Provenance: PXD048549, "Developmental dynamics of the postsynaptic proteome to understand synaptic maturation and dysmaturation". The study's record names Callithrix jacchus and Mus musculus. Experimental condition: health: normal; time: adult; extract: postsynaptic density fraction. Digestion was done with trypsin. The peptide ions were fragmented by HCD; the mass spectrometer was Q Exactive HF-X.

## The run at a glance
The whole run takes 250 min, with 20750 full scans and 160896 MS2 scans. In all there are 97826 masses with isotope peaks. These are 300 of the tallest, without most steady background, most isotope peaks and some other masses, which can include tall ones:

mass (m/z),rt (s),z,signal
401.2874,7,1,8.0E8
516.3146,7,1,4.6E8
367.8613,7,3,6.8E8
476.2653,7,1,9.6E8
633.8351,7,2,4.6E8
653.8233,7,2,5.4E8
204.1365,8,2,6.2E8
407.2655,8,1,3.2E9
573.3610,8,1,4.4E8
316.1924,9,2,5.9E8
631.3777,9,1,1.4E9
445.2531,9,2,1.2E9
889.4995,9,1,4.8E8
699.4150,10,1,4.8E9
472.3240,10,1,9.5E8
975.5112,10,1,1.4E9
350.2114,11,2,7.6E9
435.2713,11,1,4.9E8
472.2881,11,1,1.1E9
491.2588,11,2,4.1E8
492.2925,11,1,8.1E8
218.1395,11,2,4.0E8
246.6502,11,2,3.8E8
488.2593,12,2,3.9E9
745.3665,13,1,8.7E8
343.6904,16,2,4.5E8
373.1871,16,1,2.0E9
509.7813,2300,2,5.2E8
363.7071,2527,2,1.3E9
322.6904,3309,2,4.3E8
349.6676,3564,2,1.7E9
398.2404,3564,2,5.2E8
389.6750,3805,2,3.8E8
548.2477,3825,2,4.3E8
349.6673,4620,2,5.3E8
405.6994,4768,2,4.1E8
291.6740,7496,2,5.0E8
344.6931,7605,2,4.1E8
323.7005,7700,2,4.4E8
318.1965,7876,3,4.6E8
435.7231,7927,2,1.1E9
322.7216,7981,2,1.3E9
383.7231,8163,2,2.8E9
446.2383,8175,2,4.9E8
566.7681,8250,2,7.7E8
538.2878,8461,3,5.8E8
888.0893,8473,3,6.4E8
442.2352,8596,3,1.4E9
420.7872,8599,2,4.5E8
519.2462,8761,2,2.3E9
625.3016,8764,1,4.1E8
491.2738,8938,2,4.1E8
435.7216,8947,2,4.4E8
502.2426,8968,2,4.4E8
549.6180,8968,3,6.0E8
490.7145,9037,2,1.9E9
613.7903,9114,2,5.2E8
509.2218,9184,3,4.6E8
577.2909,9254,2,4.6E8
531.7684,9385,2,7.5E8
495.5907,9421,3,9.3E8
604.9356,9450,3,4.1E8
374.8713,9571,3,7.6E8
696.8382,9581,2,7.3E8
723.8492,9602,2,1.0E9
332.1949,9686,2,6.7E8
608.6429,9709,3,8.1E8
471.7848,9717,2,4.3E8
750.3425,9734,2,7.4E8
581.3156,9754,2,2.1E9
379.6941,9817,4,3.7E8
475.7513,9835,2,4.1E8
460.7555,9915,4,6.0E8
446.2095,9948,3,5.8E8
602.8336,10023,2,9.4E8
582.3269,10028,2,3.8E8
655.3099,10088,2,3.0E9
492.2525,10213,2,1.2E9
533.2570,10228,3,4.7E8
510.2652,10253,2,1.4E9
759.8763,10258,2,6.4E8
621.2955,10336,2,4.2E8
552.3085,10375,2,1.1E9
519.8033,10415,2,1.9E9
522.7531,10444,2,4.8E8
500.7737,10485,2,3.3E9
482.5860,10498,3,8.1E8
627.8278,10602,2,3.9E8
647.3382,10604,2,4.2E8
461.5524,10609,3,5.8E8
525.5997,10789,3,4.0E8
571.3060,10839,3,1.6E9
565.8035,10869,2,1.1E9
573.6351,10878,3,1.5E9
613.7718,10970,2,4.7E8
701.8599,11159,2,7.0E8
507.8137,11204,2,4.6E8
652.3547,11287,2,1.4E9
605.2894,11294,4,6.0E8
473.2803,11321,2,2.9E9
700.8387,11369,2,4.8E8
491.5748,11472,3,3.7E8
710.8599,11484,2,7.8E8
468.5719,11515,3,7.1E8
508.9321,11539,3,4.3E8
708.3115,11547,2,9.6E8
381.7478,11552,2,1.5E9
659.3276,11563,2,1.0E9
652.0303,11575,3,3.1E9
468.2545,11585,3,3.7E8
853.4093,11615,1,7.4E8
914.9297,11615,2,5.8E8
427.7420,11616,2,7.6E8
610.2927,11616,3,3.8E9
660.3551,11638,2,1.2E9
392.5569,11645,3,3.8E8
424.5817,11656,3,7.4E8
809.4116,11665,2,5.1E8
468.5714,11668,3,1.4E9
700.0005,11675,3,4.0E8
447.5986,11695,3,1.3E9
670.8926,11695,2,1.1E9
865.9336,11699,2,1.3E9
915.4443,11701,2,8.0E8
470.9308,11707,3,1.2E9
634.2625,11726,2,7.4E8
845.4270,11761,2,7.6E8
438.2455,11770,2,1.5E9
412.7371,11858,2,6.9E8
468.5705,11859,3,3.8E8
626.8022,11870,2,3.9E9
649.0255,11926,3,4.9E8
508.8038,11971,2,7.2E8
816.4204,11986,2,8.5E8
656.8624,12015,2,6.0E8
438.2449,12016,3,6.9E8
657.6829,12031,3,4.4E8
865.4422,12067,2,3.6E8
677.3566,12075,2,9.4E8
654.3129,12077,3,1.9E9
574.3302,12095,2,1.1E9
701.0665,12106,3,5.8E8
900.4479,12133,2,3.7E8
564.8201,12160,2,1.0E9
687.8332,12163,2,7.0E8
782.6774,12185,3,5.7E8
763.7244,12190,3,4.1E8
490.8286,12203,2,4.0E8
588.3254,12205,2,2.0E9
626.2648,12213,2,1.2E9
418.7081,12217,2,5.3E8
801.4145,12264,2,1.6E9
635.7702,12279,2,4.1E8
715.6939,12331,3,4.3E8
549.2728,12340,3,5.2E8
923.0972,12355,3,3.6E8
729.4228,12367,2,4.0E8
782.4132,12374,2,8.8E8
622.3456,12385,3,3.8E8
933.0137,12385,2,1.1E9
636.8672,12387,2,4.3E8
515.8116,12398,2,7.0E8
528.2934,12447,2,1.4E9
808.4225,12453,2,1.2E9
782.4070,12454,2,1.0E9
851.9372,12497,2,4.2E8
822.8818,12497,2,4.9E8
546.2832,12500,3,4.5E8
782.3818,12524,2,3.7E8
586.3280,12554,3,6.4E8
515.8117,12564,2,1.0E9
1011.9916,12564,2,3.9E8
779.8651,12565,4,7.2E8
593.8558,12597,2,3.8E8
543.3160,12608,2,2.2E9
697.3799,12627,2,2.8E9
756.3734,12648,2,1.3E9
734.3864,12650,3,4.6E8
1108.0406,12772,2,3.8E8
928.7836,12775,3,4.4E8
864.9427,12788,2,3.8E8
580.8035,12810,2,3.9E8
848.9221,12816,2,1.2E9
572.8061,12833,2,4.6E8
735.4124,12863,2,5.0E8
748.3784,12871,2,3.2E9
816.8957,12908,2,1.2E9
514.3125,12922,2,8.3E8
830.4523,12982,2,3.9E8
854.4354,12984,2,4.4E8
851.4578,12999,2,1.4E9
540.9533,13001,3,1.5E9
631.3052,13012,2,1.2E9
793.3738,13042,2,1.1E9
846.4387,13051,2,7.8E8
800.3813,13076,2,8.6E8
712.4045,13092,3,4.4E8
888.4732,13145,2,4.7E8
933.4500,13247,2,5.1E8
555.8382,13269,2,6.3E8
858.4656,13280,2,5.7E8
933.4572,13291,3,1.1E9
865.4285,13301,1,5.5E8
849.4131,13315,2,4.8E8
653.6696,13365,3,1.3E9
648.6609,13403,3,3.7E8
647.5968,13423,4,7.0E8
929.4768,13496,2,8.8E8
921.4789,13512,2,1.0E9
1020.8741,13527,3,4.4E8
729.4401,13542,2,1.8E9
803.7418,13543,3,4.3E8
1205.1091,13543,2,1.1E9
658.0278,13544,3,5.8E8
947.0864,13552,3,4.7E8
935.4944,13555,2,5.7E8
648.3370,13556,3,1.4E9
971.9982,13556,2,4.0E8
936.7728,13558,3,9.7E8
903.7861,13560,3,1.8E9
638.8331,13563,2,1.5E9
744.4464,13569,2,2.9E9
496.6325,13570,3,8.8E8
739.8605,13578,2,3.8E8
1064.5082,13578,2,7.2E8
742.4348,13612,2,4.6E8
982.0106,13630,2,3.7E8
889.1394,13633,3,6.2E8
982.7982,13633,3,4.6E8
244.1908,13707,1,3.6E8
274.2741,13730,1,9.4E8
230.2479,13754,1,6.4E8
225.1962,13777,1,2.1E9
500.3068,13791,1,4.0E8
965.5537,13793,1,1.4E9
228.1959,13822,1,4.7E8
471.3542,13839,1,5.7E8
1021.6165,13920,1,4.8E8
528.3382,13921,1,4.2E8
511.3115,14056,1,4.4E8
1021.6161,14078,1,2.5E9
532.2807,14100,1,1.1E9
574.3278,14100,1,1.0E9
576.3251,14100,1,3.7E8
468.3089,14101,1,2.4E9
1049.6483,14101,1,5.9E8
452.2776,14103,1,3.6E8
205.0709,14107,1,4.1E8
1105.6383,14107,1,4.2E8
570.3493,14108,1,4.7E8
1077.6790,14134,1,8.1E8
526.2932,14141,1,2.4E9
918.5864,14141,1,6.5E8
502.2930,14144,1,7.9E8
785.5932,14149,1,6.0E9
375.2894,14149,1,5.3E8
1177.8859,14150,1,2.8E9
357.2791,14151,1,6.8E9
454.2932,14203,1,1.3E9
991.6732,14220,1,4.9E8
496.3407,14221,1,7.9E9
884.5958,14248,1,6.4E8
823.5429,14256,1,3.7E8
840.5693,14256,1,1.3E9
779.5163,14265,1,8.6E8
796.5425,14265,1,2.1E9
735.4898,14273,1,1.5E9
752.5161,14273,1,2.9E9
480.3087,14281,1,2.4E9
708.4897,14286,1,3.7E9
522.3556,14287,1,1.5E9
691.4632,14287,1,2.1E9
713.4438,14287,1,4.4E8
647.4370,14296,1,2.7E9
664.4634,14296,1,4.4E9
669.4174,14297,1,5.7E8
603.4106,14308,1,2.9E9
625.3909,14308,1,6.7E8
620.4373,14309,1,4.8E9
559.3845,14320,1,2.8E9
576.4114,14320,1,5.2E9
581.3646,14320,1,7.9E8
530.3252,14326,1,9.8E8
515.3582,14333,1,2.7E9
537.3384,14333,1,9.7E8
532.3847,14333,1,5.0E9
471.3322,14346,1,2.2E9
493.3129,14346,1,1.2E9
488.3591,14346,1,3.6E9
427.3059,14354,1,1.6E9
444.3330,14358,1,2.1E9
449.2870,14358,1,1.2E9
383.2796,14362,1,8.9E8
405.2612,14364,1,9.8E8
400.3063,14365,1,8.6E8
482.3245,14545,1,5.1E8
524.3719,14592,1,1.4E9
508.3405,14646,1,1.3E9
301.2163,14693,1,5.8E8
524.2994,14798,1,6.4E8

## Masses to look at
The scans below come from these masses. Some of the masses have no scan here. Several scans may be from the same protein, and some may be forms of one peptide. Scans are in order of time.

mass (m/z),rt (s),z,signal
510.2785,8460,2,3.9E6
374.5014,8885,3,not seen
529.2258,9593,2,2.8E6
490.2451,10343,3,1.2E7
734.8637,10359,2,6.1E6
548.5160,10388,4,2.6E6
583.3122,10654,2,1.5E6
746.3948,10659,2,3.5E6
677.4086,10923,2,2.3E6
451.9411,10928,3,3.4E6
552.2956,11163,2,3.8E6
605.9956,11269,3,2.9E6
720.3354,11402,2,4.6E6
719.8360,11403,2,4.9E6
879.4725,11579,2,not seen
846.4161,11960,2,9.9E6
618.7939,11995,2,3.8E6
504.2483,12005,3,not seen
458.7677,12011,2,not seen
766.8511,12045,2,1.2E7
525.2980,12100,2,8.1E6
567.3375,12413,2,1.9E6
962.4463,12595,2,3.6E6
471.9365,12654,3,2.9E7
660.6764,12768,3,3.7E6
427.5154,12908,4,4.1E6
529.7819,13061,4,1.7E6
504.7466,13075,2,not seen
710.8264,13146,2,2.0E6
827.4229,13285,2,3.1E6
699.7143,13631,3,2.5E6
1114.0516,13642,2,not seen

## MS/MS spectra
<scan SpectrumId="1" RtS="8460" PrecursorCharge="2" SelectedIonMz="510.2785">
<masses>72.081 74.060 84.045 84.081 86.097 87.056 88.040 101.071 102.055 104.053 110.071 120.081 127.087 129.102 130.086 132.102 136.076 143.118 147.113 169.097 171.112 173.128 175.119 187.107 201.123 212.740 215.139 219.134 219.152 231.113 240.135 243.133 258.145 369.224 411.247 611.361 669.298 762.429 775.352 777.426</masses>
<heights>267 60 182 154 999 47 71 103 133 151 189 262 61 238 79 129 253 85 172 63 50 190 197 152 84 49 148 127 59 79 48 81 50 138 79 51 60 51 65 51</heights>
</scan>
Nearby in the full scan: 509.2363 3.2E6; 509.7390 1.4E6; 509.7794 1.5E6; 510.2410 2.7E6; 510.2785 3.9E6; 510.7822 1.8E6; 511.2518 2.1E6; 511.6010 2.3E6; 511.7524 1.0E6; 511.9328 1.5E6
Explained peaks: {"86.097": "Imm-L/I", "120.081": "Imm-F", "129.102": "y1-H2O+", "84.045": "Imm-E-H2O", "147.113": "y1+", "84.081": "Imm-K-NH3", "215.139": "a2+", "102.055": "Imm-E", "101.071": "Imm-Q", "243.133": "b2+", "130.086": "y1-NH3+", "777.426": "y6+", "258.145": "y2-NH3+", "87.056": "Imm-N"}
Putative peptide: LENFIQQK (highly likely, 90%)

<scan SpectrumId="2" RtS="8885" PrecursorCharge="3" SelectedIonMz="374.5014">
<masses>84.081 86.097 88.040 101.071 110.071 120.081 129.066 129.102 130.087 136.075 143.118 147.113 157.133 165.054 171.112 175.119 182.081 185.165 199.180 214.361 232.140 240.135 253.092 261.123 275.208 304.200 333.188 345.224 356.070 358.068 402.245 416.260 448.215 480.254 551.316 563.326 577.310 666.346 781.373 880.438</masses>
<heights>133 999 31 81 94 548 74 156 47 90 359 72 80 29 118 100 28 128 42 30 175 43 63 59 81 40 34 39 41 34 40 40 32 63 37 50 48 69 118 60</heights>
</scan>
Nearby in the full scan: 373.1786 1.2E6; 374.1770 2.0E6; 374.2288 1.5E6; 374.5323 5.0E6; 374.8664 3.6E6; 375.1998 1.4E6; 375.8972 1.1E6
Explained peaks: none made
Putative peptide: unassigned

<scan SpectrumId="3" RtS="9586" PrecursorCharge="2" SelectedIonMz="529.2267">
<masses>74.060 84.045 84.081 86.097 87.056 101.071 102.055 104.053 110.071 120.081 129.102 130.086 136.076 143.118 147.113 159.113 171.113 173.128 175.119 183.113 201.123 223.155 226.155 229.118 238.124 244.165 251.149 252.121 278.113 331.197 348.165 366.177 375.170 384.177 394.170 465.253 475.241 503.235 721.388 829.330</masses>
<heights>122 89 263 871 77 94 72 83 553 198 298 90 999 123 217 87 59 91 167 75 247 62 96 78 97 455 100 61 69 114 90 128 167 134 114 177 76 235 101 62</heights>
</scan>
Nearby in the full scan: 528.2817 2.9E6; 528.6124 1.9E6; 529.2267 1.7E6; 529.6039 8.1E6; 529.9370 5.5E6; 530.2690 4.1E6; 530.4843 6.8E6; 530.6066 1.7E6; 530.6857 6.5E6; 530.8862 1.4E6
Explained peaks: {"86.097": "Imm-L/I", "201.123": "a2+", "120.081": "Imm-F", "175.119": "y1+", "74.060": "Imm-T", "104.053": "Imm-M", "229.118": "b2+", "87.056": "Imm-N", "829.330": "y6+"}
Putative peptide: LDNC(cm)TMFR (highly likely, 90%)
Another precursor seems to contribute: HLDHYTVYNLSPK (3+, m/z 529.60): y1+ 147.113, y2+ 244.165, b2+ 251.149, y3+ 331.197, b3+ 366.177, b4+ 503.235, y6+ 721.388

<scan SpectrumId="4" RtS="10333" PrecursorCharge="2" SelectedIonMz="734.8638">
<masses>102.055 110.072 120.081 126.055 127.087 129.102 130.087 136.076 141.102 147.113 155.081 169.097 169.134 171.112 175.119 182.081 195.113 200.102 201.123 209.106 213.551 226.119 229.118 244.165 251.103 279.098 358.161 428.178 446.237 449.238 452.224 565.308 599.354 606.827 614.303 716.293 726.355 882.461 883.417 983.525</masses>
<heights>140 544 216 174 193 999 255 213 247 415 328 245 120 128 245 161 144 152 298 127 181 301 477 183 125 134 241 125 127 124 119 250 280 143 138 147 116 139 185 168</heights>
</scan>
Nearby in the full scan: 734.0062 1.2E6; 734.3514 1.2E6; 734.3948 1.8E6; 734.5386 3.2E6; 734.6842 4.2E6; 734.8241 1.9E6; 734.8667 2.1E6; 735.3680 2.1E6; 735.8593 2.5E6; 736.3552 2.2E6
Explained peaks: {"129.102": "y1-H2O+", "110.072": "Imm-H", "147.113": "y1+", "130.087": "y1-NH3+", "983.525": "y9+", "726.355": "prec-NH3++"}
Putative peptide: C(cm)PNLTHLNLSGNK (about even, 60%) / something unlisted (about even, 40%)

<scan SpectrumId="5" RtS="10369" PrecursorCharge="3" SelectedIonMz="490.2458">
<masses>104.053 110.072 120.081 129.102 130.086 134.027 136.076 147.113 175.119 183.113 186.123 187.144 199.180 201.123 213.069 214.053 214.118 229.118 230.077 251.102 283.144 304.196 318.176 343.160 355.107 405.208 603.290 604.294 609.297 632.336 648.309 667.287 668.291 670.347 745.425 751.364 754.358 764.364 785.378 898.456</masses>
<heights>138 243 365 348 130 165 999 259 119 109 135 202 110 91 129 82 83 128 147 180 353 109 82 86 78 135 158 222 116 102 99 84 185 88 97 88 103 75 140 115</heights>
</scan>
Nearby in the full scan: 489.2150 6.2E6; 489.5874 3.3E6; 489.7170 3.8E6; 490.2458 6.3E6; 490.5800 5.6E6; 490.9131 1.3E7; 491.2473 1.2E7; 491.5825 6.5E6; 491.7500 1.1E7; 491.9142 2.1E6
Explained peaks: {"129.102": "y1-H2O+", "147.113": "y1+", "110.072": "Imm-H", "134.027": "a1+", "405.208": "y4+", "130.086": "y1-NH3+", "632.336": "y6+", "745.425": "y7+", "318.176": "y3+", "355.107": "b3-H2O+"}
Putative peptide: C(cm)PNLTHLNLSGNK (highly likely, 90%)

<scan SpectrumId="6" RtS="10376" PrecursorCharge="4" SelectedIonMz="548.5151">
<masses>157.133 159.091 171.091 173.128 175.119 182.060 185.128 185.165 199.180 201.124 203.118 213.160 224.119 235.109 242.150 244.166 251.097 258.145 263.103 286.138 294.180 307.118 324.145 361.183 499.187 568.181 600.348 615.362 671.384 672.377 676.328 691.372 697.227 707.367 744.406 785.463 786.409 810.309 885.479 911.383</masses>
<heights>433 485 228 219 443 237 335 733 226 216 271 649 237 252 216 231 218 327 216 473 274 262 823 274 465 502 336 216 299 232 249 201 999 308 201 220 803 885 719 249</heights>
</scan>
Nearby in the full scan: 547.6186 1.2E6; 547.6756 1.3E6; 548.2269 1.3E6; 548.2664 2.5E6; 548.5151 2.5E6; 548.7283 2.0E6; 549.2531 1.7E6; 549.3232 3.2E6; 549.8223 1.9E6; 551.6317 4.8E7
Explained peaks: {"324.145": "b2+", "159.091": "Imm-W", "707.367": "y6+", "294.180": "y2+"}
Putative peptide: WHPDKNPENHDIANEVFK selected as M+1 (about even, 55%) / something unlisted (about even, 45%)

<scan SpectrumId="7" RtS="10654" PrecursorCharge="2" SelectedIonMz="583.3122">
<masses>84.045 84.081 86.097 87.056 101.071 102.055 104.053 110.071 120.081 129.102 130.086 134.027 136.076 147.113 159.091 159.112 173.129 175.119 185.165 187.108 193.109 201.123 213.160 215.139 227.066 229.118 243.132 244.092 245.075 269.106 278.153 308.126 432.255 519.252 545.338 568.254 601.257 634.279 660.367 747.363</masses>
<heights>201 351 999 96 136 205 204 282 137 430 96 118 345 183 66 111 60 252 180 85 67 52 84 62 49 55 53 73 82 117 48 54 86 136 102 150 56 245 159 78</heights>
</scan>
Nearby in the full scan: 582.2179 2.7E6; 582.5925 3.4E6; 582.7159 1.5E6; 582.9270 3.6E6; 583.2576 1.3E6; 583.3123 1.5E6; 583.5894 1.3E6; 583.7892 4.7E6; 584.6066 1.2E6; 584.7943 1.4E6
Explained peaks: {"86.097": "Imm-L/I", "136.076": "Imm-Y", "175.119": "y1+", "84.045": "Imm-Q-NH3", "101.071": "Imm-Q", "159.112": "a2+", "187.108": "b2+"}
Putative peptide: SVQDVSLYVR (about even, 45%) / NERFINLMK selected as M+1 (less likely, 10%) / something unlisted (about even, 45%)
More than one sequence is compatible with the scan.

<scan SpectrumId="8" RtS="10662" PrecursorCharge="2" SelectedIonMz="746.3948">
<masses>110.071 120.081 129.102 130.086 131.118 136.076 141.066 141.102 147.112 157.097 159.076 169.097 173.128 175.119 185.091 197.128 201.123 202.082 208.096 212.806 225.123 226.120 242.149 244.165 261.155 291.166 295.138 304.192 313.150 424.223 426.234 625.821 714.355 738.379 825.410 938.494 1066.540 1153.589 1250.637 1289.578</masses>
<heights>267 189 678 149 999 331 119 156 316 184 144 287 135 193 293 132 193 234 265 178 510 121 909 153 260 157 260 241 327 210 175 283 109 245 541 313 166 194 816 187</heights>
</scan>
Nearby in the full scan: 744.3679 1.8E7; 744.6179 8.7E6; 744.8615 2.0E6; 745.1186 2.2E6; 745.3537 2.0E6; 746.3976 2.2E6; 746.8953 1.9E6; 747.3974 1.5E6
Explained peaks: {"242.149": "b2+", "1250.637": "y11+", "129.102": "y1-H2O+", "825.410": "y7+", "225.123": "b2-NH3+", "136.076": "Imm-Y", "313.150": "internal QPS", "147.112": "y1+", "938.494": "y8+", "185.091": "internal PS", "625.821": "y11++", "261.155": "y2+", "295.138": "internal QPS-H2O", "738.379": "y6+", "202.082": "internal SN", "424.223": "y3+", "1153.589": "y10+", "201.123": "internal LS", "157.097": "internal PS-CO", "426.234": "b4+", "1066.540": "y9+", "130.086": "y1-NH3+", "173.128": "internal LS-CO", "226.120": "internal QP"}
Putative peptide: LQPSQLSSNLYNK (almost certain, 99%)

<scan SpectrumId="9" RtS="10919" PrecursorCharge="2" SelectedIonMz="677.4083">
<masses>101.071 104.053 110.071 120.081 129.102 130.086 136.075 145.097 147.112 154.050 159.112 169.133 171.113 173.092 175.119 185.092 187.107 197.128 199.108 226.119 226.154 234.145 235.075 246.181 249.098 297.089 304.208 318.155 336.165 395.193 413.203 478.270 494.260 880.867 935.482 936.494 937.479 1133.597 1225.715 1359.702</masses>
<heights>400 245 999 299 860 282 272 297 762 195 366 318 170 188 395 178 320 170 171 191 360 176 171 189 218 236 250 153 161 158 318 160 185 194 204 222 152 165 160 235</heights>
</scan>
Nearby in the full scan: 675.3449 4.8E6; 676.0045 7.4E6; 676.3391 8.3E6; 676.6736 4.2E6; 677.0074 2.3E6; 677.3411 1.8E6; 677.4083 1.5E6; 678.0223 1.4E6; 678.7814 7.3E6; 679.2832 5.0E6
Explained peaks: {"129.102": "y1-H2O+", "147.112": "y1+", "101.071": "Imm-Q", "226.154": "b2+", "130.086": "y1-NH3+", "1225.715": "y11+"}
Putative peptide: KPTVDLVVNQLK (highly likely, 90%)

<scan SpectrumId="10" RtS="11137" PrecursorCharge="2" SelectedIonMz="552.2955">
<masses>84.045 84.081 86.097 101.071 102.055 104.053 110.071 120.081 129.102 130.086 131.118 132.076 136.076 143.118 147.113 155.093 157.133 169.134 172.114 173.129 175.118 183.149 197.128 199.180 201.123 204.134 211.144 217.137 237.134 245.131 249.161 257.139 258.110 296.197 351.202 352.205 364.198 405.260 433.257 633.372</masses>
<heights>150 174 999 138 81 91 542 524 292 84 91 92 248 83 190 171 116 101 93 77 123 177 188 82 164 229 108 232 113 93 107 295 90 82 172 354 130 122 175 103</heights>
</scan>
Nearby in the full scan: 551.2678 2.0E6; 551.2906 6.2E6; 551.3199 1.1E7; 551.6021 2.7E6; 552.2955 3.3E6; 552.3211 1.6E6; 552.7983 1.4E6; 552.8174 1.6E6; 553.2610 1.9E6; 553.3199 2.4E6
Explained peaks: {"86.097": "Imm-L/I", "120.081": "Imm-F", "84.045": "Imm-Q-NH3", "101.071": "Imm-Q", "175.118": "y1+", "633.372": "y5+"}
Putative peptide: NQDITLFPR (about even, 55%) / something unlisted (about even, 45%)

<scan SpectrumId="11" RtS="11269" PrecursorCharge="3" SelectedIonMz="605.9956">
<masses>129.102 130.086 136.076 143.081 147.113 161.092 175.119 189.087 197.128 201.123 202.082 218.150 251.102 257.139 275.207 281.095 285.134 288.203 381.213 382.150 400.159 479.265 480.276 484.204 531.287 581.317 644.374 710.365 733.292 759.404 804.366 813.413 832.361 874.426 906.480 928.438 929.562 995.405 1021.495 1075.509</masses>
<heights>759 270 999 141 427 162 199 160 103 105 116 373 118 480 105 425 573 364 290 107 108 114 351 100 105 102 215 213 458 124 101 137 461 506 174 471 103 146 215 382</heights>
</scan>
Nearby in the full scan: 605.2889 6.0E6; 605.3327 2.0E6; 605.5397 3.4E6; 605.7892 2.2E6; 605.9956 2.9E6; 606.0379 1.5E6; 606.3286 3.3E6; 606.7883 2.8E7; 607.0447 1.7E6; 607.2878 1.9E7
Explained peaks: {"480.276": "y4+", "710.365": "y6+", "175.119": "y1+", "906.480": "y8+", "581.317": "y5+"}
Putative peptide: NPNSAILLSPVETPHAR (highly likely, 90%)
Another precursor seems to contribute: HFDFADVYAK (2+, m/z 606.79): y1+ 147.113, y2+ 218.150, b2+ 285.134, y3+ 381.213, b6+ 733.292, y7+ 813.413, b7+ 832.361, y8+ 928.438, y9+ 1075.509

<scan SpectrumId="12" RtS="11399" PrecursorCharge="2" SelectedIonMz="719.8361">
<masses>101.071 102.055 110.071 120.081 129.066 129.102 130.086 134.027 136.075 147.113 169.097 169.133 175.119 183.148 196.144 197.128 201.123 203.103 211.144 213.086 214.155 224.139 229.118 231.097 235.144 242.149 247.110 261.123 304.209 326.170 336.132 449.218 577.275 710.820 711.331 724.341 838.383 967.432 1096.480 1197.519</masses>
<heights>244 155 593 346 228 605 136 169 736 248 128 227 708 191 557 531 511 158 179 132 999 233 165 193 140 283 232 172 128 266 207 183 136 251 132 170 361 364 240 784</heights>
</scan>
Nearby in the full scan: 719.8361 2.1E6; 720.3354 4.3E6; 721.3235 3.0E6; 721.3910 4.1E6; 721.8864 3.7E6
Explained peaks: {"214.155": "a2+", "1197.519": "y9+", "175.119": "y1+", "967.432": "y7+", "838.383": "y6+", "120.081": "Imm-F", "242.149": "b2+", "326.170": "b3-NH3+", "710.820": "prec-H2O++", "101.071": "a1+", "1096.480": "y8+", "224.139": "b2-H2O+", "336.132": "y2+", "231.097": "internal TE", "449.218": "y3+", "724.341": "y5+", "203.103": "internal TE-CO", "102.055": "Imm-E", "577.275": "y4+", "213.086": "internal TE-H2O", "711.331": "prec-NH3++"}
Putative peptide: QITEENFQLC(cm)R (almost certain, 99%)

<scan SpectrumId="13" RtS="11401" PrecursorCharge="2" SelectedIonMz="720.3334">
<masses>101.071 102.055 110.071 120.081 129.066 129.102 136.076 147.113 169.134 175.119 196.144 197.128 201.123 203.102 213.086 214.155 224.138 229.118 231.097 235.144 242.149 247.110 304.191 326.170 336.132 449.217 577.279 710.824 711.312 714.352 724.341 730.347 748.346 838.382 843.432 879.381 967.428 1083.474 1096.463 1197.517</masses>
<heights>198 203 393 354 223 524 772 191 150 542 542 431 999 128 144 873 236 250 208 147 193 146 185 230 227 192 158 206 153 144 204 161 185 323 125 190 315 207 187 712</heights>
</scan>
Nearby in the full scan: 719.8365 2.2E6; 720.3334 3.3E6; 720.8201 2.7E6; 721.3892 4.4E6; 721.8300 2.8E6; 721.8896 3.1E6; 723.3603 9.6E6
Explained peaks: {"214.155": "a2+", "1197.517": "y9+", "175.119": "y1+", "120.081": "Imm-F", "838.382": "y6+", "967.428": "y7+", "224.138": "b2-H2O+", "326.170": "b3-NH3+", "336.132": "y2+", "231.097": "internal TE", "710.824": "prec-H2O++", "724.341": "y5+", "102.055": "Imm-E", "101.071": "a1+", "242.149": "b2+", "449.217": "y3+", "1096.463": "y8+", "577.279": "y4+", "711.312": "prec-NH3++", "213.086": "internal TE-H2O", "203.102": "internal TE-CO"}
Putative peptide: QITEENFQLC(cm)R selected as M+1 (almost certain, 99%)

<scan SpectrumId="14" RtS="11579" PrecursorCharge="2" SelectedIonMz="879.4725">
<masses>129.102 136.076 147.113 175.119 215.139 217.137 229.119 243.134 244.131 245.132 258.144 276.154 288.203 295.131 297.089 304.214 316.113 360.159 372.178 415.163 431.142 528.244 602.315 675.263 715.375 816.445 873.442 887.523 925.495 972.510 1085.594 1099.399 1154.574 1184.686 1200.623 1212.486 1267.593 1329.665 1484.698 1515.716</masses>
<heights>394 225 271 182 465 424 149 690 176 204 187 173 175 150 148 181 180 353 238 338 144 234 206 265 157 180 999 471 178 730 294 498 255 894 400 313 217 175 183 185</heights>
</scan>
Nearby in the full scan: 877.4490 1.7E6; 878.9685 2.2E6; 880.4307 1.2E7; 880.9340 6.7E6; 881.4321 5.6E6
Explained peaks: {"1184.686": "y11+", "243.134": "b2+", "887.523": "y8+", "215.139": "a2+", "129.102": "y1-H2O+", "147.113": "y1+", "372.178": "b3+", "1267.593": "b12-H2O+"}
Putative peptide: IEESNPSLAQDTVIIK selected as M+1 (highly likely, 85%) / something unlisted (less likely, 15%)

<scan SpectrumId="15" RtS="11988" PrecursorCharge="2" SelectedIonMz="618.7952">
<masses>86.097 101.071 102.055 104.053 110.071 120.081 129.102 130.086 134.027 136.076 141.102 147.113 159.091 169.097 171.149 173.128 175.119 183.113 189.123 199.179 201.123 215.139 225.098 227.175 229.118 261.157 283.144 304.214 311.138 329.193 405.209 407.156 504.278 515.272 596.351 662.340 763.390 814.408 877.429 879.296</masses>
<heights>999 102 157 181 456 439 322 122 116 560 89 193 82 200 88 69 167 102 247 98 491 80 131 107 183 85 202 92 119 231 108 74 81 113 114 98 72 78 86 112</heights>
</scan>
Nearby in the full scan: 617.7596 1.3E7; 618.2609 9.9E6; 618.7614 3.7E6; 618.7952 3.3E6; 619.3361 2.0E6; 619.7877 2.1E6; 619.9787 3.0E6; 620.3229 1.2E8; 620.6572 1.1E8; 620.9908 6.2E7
Explained peaks: {"201.123": "a2+", "120.081": "Imm-F", "329.193": "y3+", "229.118": "b2+", "104.053": "Imm-M", "175.119": "y1+", "102.055": "a1+", "515.272": "y4+", "662.340": "y5+", "877.429": "y7+", "159.091": "Imm-W", "763.390": "y6+"}
Putative peptide: EVMNTFWPGR (almost certain, 99%)

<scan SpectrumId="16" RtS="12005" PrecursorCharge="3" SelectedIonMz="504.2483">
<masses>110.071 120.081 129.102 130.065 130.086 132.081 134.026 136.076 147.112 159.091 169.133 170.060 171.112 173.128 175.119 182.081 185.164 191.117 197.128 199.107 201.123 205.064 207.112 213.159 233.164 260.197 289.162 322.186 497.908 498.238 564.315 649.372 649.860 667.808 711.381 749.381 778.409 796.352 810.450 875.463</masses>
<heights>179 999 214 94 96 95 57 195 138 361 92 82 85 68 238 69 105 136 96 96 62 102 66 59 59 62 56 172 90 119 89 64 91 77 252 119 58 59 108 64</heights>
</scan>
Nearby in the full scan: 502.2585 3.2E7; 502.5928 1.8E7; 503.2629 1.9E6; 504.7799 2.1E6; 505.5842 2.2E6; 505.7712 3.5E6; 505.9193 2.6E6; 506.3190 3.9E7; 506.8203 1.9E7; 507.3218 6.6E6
Explained peaks: {"120.081": "Imm-F", "159.091": "Imm-W", "129.102": "y1-H2O+", "147.112": "y1+", "749.381": "y6+", "498.238": "prec-H2O+++", "130.086": "y1-NH3+", "260.197": "y2+"}
Putative peptide: WKDNFASESWLK (highly likely, 90%)

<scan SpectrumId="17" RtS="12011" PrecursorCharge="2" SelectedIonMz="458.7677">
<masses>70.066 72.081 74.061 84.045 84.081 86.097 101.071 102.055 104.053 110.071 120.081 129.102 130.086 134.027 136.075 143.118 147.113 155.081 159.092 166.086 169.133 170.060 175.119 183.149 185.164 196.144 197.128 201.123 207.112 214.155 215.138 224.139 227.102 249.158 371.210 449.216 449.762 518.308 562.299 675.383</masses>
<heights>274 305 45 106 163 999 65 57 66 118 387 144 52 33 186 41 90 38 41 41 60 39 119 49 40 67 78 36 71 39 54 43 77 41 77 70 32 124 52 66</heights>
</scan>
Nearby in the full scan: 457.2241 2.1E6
Explained peaks: {"86.097": "Imm-L/I", "175.119": "y1+", "84.045": "Imm-Q-NH3", "449.216": "y3+", "675.383": "y5+", "101.071": "a1+", "562.299": "y4+", "224.139": "b2-H2O+", "214.155": "a2+", "449.762": "prec-H2O++"}
Putative peptide: QLLLC(cm)LR (highly likely, 95%)

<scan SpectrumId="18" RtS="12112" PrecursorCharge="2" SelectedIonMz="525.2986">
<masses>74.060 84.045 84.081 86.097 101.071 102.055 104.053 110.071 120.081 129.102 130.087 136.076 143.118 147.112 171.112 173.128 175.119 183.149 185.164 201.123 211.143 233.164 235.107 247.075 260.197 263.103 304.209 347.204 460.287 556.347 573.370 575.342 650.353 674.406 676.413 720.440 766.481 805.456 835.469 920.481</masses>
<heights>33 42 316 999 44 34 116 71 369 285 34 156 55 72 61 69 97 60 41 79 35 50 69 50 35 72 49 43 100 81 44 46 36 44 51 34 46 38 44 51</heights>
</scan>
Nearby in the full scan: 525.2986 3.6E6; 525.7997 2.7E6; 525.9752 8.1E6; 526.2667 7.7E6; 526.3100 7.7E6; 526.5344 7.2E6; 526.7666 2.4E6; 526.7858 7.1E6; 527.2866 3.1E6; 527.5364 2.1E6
Explained peaks: {"86.097": "Imm-L/I", "120.081": "Imm-F", "84.081": "Imm-K-NH3", "129.102": "y1-H2O+", "147.112": "y1+", "263.103": "b2+", "235.107": "a2+", "575.342": "y5+", "674.406": "y6+", "260.197": "y2+", "130.087": "y1-NH3+", "74.060": "Imm-T"}
Putative peptide: FDIVVDTLK (almost certain, 99%)

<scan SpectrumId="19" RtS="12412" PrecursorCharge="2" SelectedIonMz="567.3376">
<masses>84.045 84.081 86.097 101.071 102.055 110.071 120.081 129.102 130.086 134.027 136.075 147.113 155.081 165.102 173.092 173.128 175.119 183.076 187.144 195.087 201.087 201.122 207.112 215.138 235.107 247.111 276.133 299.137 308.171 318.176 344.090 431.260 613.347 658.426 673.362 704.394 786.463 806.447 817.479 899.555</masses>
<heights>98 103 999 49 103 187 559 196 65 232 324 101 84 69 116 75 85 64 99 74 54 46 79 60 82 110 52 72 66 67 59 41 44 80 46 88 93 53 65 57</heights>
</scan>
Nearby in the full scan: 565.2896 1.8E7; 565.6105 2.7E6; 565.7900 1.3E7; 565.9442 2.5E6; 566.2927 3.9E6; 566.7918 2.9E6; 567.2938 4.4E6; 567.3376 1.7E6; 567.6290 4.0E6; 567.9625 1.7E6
Explained peaks: {"86.097": "Imm-L/I", "136.075": "Imm-Y", "84.045": "Imm-Q-NH3", "175.119": "y1+", "235.107": "b2+", "658.426": "y6+", "207.112": "a2+", "899.555": "y8+", "101.071": "Imm-Q"}
Putative peptide: AYLQALSVLR (highly likely, 90%)

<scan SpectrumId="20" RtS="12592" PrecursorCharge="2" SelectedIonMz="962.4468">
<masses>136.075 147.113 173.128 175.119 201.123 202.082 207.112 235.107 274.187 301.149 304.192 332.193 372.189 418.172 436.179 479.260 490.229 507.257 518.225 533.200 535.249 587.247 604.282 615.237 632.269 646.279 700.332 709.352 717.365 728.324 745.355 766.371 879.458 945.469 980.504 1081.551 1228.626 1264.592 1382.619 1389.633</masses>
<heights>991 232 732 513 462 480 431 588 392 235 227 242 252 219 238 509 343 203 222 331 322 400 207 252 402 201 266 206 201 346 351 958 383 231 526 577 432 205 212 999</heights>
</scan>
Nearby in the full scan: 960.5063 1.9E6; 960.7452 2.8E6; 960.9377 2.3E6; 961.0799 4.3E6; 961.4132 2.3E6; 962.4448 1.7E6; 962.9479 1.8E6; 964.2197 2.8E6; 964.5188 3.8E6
Explained peaks: {"1389.633": "y12+", "136.075": "Imm-Y", "766.371": "y7+", "235.107": "b2+", "1081.551": "y10+", "980.504": "y9+", "479.260": "y4+", "202.082": "internal SN", "1228.626": "y11+", "207.112": "a2+", "879.458": "y8+", "535.249": "b5+", "372.189": "internal ASNV", "332.193": "y3+", "436.179": "b4+", "301.149": "internal SNV", "147.113": "y1+", "518.225": "b5-NH3+", "418.172": "b4-H2O+", "709.352": "y6+", "507.257": "a5+"}
Putative peptide: YASNVC(cm)FTTLGTEFGQK (almost certain, 99%)

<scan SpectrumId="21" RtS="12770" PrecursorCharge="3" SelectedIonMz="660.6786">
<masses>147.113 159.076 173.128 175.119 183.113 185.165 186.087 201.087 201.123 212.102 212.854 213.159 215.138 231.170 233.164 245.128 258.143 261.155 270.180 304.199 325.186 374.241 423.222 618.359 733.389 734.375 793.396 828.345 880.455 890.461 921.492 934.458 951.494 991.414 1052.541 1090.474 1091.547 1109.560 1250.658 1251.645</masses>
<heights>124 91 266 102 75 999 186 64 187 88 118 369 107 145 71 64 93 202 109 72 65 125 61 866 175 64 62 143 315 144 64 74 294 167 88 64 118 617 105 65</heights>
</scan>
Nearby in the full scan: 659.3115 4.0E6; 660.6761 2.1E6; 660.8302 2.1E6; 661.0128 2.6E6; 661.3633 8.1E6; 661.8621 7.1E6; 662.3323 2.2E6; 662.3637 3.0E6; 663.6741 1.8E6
Explained peaks: {"173.128": "a2+", "201.123": "b2+", "890.461": "y15++", "147.113": "y1+", "1250.658": "y10+", "258.143": "y2-H2O+", "183.113": "b2-H2O+", "921.492": "y7+", "793.396": "y6+", "423.222": "y3+"}
Putative peptide: LSSAEELSEIKEQLFEK (highly likely, 90%)

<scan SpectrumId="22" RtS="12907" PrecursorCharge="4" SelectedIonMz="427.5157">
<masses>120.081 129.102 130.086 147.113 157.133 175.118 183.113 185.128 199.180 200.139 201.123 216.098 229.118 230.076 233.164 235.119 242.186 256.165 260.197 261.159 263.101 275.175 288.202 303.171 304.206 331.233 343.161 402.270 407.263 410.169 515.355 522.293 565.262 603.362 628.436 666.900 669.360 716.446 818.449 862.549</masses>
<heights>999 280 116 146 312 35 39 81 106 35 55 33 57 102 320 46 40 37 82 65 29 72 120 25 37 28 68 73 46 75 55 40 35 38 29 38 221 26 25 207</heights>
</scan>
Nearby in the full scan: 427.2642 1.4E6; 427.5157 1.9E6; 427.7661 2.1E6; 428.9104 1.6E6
Explained peaks: {"120.081": "Imm-F", "233.164": "a2+", "157.133": "internal LA-CO", "129.102": "y1-H2O+", "862.549": "y8+", "147.113": "y1+", "130.086": "y1-NH3+", "230.076": "internal DN", "260.197": "y2+", "185.128": "internal LA", "402.270": "y4+", "343.161": "internal LDN", "261.159": "b2+", "229.118": "internal LD", "201.123": "internal LD-CO", "515.355": "y5+", "235.119": "internal PH", "242.186": "y2-H2O+", "666.900": "y12++", "603.362": "internal PHLLAA", "256.165": "internal LAA", "628.436": "y6+", "331.233": "y3+"}
Putative peptide: FILDNLKPHLLAALK selected as M+1 (almost certain, 99%)

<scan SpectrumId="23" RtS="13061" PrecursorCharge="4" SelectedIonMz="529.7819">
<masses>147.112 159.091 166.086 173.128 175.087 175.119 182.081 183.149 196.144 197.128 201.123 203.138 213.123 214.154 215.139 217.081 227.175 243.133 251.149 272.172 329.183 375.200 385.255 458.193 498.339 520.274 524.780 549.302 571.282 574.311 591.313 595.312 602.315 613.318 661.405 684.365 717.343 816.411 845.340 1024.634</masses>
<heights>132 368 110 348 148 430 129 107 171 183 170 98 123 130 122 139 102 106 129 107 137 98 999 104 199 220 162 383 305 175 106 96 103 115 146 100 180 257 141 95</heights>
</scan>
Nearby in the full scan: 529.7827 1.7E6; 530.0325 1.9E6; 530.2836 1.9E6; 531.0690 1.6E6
Explained peaks: {"385.255": "y3+", "175.119": "y1+", "159.091": "Imm-W", "498.339": "y4+", "574.311": "b10++", "524.780": "b9++", "661.405": "y5+", "684.365": "y11++"}
Putative peptide: WTVKPHIGEVFC(cm)YLPLR (highly likely, 90%)

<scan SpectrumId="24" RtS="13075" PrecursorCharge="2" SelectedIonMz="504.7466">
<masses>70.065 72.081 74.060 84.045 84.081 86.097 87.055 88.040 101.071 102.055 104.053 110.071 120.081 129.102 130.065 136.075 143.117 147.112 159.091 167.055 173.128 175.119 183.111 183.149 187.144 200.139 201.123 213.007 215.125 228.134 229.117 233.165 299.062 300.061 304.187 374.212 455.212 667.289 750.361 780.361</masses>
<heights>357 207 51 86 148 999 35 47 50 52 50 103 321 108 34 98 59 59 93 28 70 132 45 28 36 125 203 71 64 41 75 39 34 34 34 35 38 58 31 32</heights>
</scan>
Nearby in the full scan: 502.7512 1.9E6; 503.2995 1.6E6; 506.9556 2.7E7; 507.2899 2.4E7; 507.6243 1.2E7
Explained peaks: {"86.097": "Imm-L/I", "201.123": "a2+", "175.119": "y1+", "229.117": "b2+", "667.289": "y5+", "104.053": "Imm-M", "88.040": "a1+", "780.361": "y6+"}
Putative peptide: DLLSMLC(cm)R (highly likely, 85%) / something unlisted (less likely, 15%)

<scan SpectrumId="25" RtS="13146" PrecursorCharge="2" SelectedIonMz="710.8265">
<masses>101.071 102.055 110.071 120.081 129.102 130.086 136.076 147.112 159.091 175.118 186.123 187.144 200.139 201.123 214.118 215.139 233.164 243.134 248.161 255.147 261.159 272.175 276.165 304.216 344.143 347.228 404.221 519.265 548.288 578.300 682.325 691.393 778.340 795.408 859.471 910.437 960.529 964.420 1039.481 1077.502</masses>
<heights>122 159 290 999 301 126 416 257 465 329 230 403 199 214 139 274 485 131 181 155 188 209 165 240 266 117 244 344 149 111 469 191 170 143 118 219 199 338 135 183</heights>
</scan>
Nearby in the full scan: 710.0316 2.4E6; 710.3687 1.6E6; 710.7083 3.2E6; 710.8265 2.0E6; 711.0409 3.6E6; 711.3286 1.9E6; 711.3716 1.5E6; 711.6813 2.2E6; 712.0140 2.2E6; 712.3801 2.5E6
Explained peaks: {"159.091": "Imm-W", "964.420": "y7+", "175.118": "y1+", "344.143": "b3+", "1077.502": "y8+", "778.340": "y6+", "102.055": "Imm-E", "548.288": "y4+"}
Putative peptide: DDILWDDMLER (almost certain, 99%)

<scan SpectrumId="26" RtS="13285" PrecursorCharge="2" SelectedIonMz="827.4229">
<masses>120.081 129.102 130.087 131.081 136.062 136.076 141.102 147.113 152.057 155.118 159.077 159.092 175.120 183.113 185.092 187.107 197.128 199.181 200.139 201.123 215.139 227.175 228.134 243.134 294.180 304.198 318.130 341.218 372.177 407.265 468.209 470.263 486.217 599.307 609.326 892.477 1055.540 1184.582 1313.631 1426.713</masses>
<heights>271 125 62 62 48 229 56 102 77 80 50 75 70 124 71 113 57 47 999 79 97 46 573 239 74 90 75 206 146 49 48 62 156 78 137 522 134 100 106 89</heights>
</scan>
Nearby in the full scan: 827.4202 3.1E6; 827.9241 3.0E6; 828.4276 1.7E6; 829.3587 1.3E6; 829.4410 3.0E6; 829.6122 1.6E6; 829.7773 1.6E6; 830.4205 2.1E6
Explained peaks: {"200.139": "a2+", "228.134": "b2+", "892.477": "y8+", "120.081": "Imm-F", "243.134": "internal LE", "136.076": "Imm-Y", "341.218": "b3+", "486.217": "internal PSVSD", "372.177": "internal LEE", "609.326": "y5+", "1055.540": "y9+", "129.102": "y1-H2O+", "187.107": "internal SV", "1313.631": "y11+", "147.113": "y1+", "1184.582": "y10+", "215.139": "internal LE-CO", "1426.713": "y12+", "599.307": "b5+", "294.180": "y2+", "185.092": "internal PS", "130.087": "y1-NH3+", "470.263": "b4+", "407.265": "y3+", "199.181": "internal IL-CO", "227.175": "internal IL"}
Putative peptide: NILEEYPSVSDIFK (almost certain, 99%)

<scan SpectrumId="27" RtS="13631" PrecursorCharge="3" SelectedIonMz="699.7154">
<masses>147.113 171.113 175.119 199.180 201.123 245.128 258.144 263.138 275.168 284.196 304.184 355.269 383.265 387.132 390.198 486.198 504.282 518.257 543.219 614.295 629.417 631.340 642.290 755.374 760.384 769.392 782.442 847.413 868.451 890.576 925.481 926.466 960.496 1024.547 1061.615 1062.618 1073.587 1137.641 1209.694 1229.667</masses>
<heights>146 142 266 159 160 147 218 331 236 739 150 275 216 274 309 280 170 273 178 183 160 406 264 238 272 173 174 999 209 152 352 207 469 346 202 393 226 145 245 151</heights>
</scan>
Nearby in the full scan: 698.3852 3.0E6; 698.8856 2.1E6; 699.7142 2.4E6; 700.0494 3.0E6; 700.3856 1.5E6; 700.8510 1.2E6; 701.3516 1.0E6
Explained peaks: {"847.413": "y7+", "284.196": "b3+", "960.496": "y8+", "631.340": "y5+", "925.481": "b10+", "1024.547": "b11+", "390.198": "y3+", "486.198": "internal PC(cm)GAV", "355.269": "a4+", "387.132": "internal PC(cm)GA", "518.257": "y4+", "760.384": "y6+", "275.168": "y2+", "1073.587": "y9+", "258.144": "y2-NH3+", "383.265": "b4+", "868.451": "b9+", "543.219": "internal PC(cm)GAVG", "769.392": "b8+", "201.123": "internal LS", "1229.667": "y11+", "147.113": "y1+", "1137.641": "b12+", "171.113": "b2+"}
Putative peptide: LGLVPC(cm)GAVGVLLSEIQDQK (almost certain, 99%)

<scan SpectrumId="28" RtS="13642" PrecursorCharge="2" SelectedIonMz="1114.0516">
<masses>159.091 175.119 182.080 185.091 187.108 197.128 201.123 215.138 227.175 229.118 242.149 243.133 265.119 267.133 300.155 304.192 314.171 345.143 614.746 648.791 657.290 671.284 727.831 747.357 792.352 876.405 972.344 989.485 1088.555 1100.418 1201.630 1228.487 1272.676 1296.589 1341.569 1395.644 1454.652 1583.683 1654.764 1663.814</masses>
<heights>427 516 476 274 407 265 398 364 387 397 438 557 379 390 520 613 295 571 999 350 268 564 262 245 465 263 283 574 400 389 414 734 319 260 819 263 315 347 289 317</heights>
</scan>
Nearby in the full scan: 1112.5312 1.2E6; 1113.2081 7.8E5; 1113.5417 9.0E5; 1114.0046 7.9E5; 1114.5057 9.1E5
Explained peaks: {"989.485": "y8+", "175.119": "y1+", "1201.630": "y10+", "1088.555": "y9+", "1272.676": "y11+", "1663.814": "y14+", "876.405": "y7+", "747.357": "y6+"}
Putative peptide: QSFTVEDFALVLESIDQER selected as M+1 (highly likely, 90%)

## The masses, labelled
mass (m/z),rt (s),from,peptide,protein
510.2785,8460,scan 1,LENFIQQK,SACS
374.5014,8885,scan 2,unknown,-
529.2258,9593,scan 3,LDNC(cm)TMFR,SACS
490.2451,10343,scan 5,C(cm)PNLTHLNLSGNK,ANP32A
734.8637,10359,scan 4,C(cm)PNLTHLNLSGNK (uncertain),"ANP32A, if the peptide is right"
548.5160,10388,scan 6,WHPDKNPENHDIANEVFK selected as M+1 (uncertain),"SACS, if the peptide is right"
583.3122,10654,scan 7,SVQDVSLYVR (only a guess),"SACS, if the peptide is right"
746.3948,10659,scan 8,LQPSQLSSNLYNK,SACS
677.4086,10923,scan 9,KPTVDLVVNQLK,SACS
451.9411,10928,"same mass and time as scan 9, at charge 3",KPTVDLVVNQLK,SACS
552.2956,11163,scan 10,NQDITLFPR (uncertain),"SACS, if the peptide is right"
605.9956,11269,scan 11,NPNSAILLSPVETPHAR,SYBU
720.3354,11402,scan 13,QITEENFQLC(cm)R selected as M+1,SACS
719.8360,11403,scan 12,QITEENFQLC(cm)R,SACS
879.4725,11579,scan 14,IEESNPSLAQDTVIIK selected as M+1,SACS
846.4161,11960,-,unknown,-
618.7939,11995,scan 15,EVMNTFWPGR,SACS
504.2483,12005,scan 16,WKDNFASESWLK,SACS
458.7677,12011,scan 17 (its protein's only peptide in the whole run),QLLLC(cm)LR,Optn (rests on one peptide)
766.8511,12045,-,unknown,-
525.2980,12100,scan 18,FDIVVDTLK,SACS
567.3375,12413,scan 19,AYLQALSVLR,SACS
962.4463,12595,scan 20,YASNVC(cm)FTTLGTEFGQK,SACS
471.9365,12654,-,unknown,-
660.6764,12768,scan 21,LSSAEELSEIKEQLFEK,SACS
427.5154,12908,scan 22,FILDNLKPHLLAALK selected as M+1,SACS
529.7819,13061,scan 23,WTVKPHIGEVFC(cm)YLPLR,SACS
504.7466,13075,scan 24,DLLSMLC(cm)R,SYBU
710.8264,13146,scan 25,DDILWDDMLER,SACS
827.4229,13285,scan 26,NILEEYPSVSDIFK,SACS
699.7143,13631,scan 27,LGLVPC(cm)GAVGVLLSEIQDQK,SACS
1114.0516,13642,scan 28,QSFTVEDFALVLESIDQER selected as M+1,SACS

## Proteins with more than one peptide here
- Scans 1, 3, 8, 9, 12, 13, 14, 15, 16, 18, 19, 20, 21, 22, 23, 25, 26, 27 and 28: 18 peptides of Sacsin (SACS, A0A8I3WCD9). These scans cover residues 277-289, 708-722, 758-767, 1475-1488, 1709-1724, 1850-1886, 1929-1938, 2165-2175, 2296-2307, 2402-2420, 2424-2434, 2518-2534, 2701-2708, 3243-3254, 3277-3285, 3513-3529 and 4580-4587 of its 4588 residues. Scans 6, 7 and 10 may belong here too.
- Scans 11 and 24: 2 peptides of Syntabulin (SYBU, F6YWG0). These scans cover residues 361-368 and 705-721 of its 821 residues.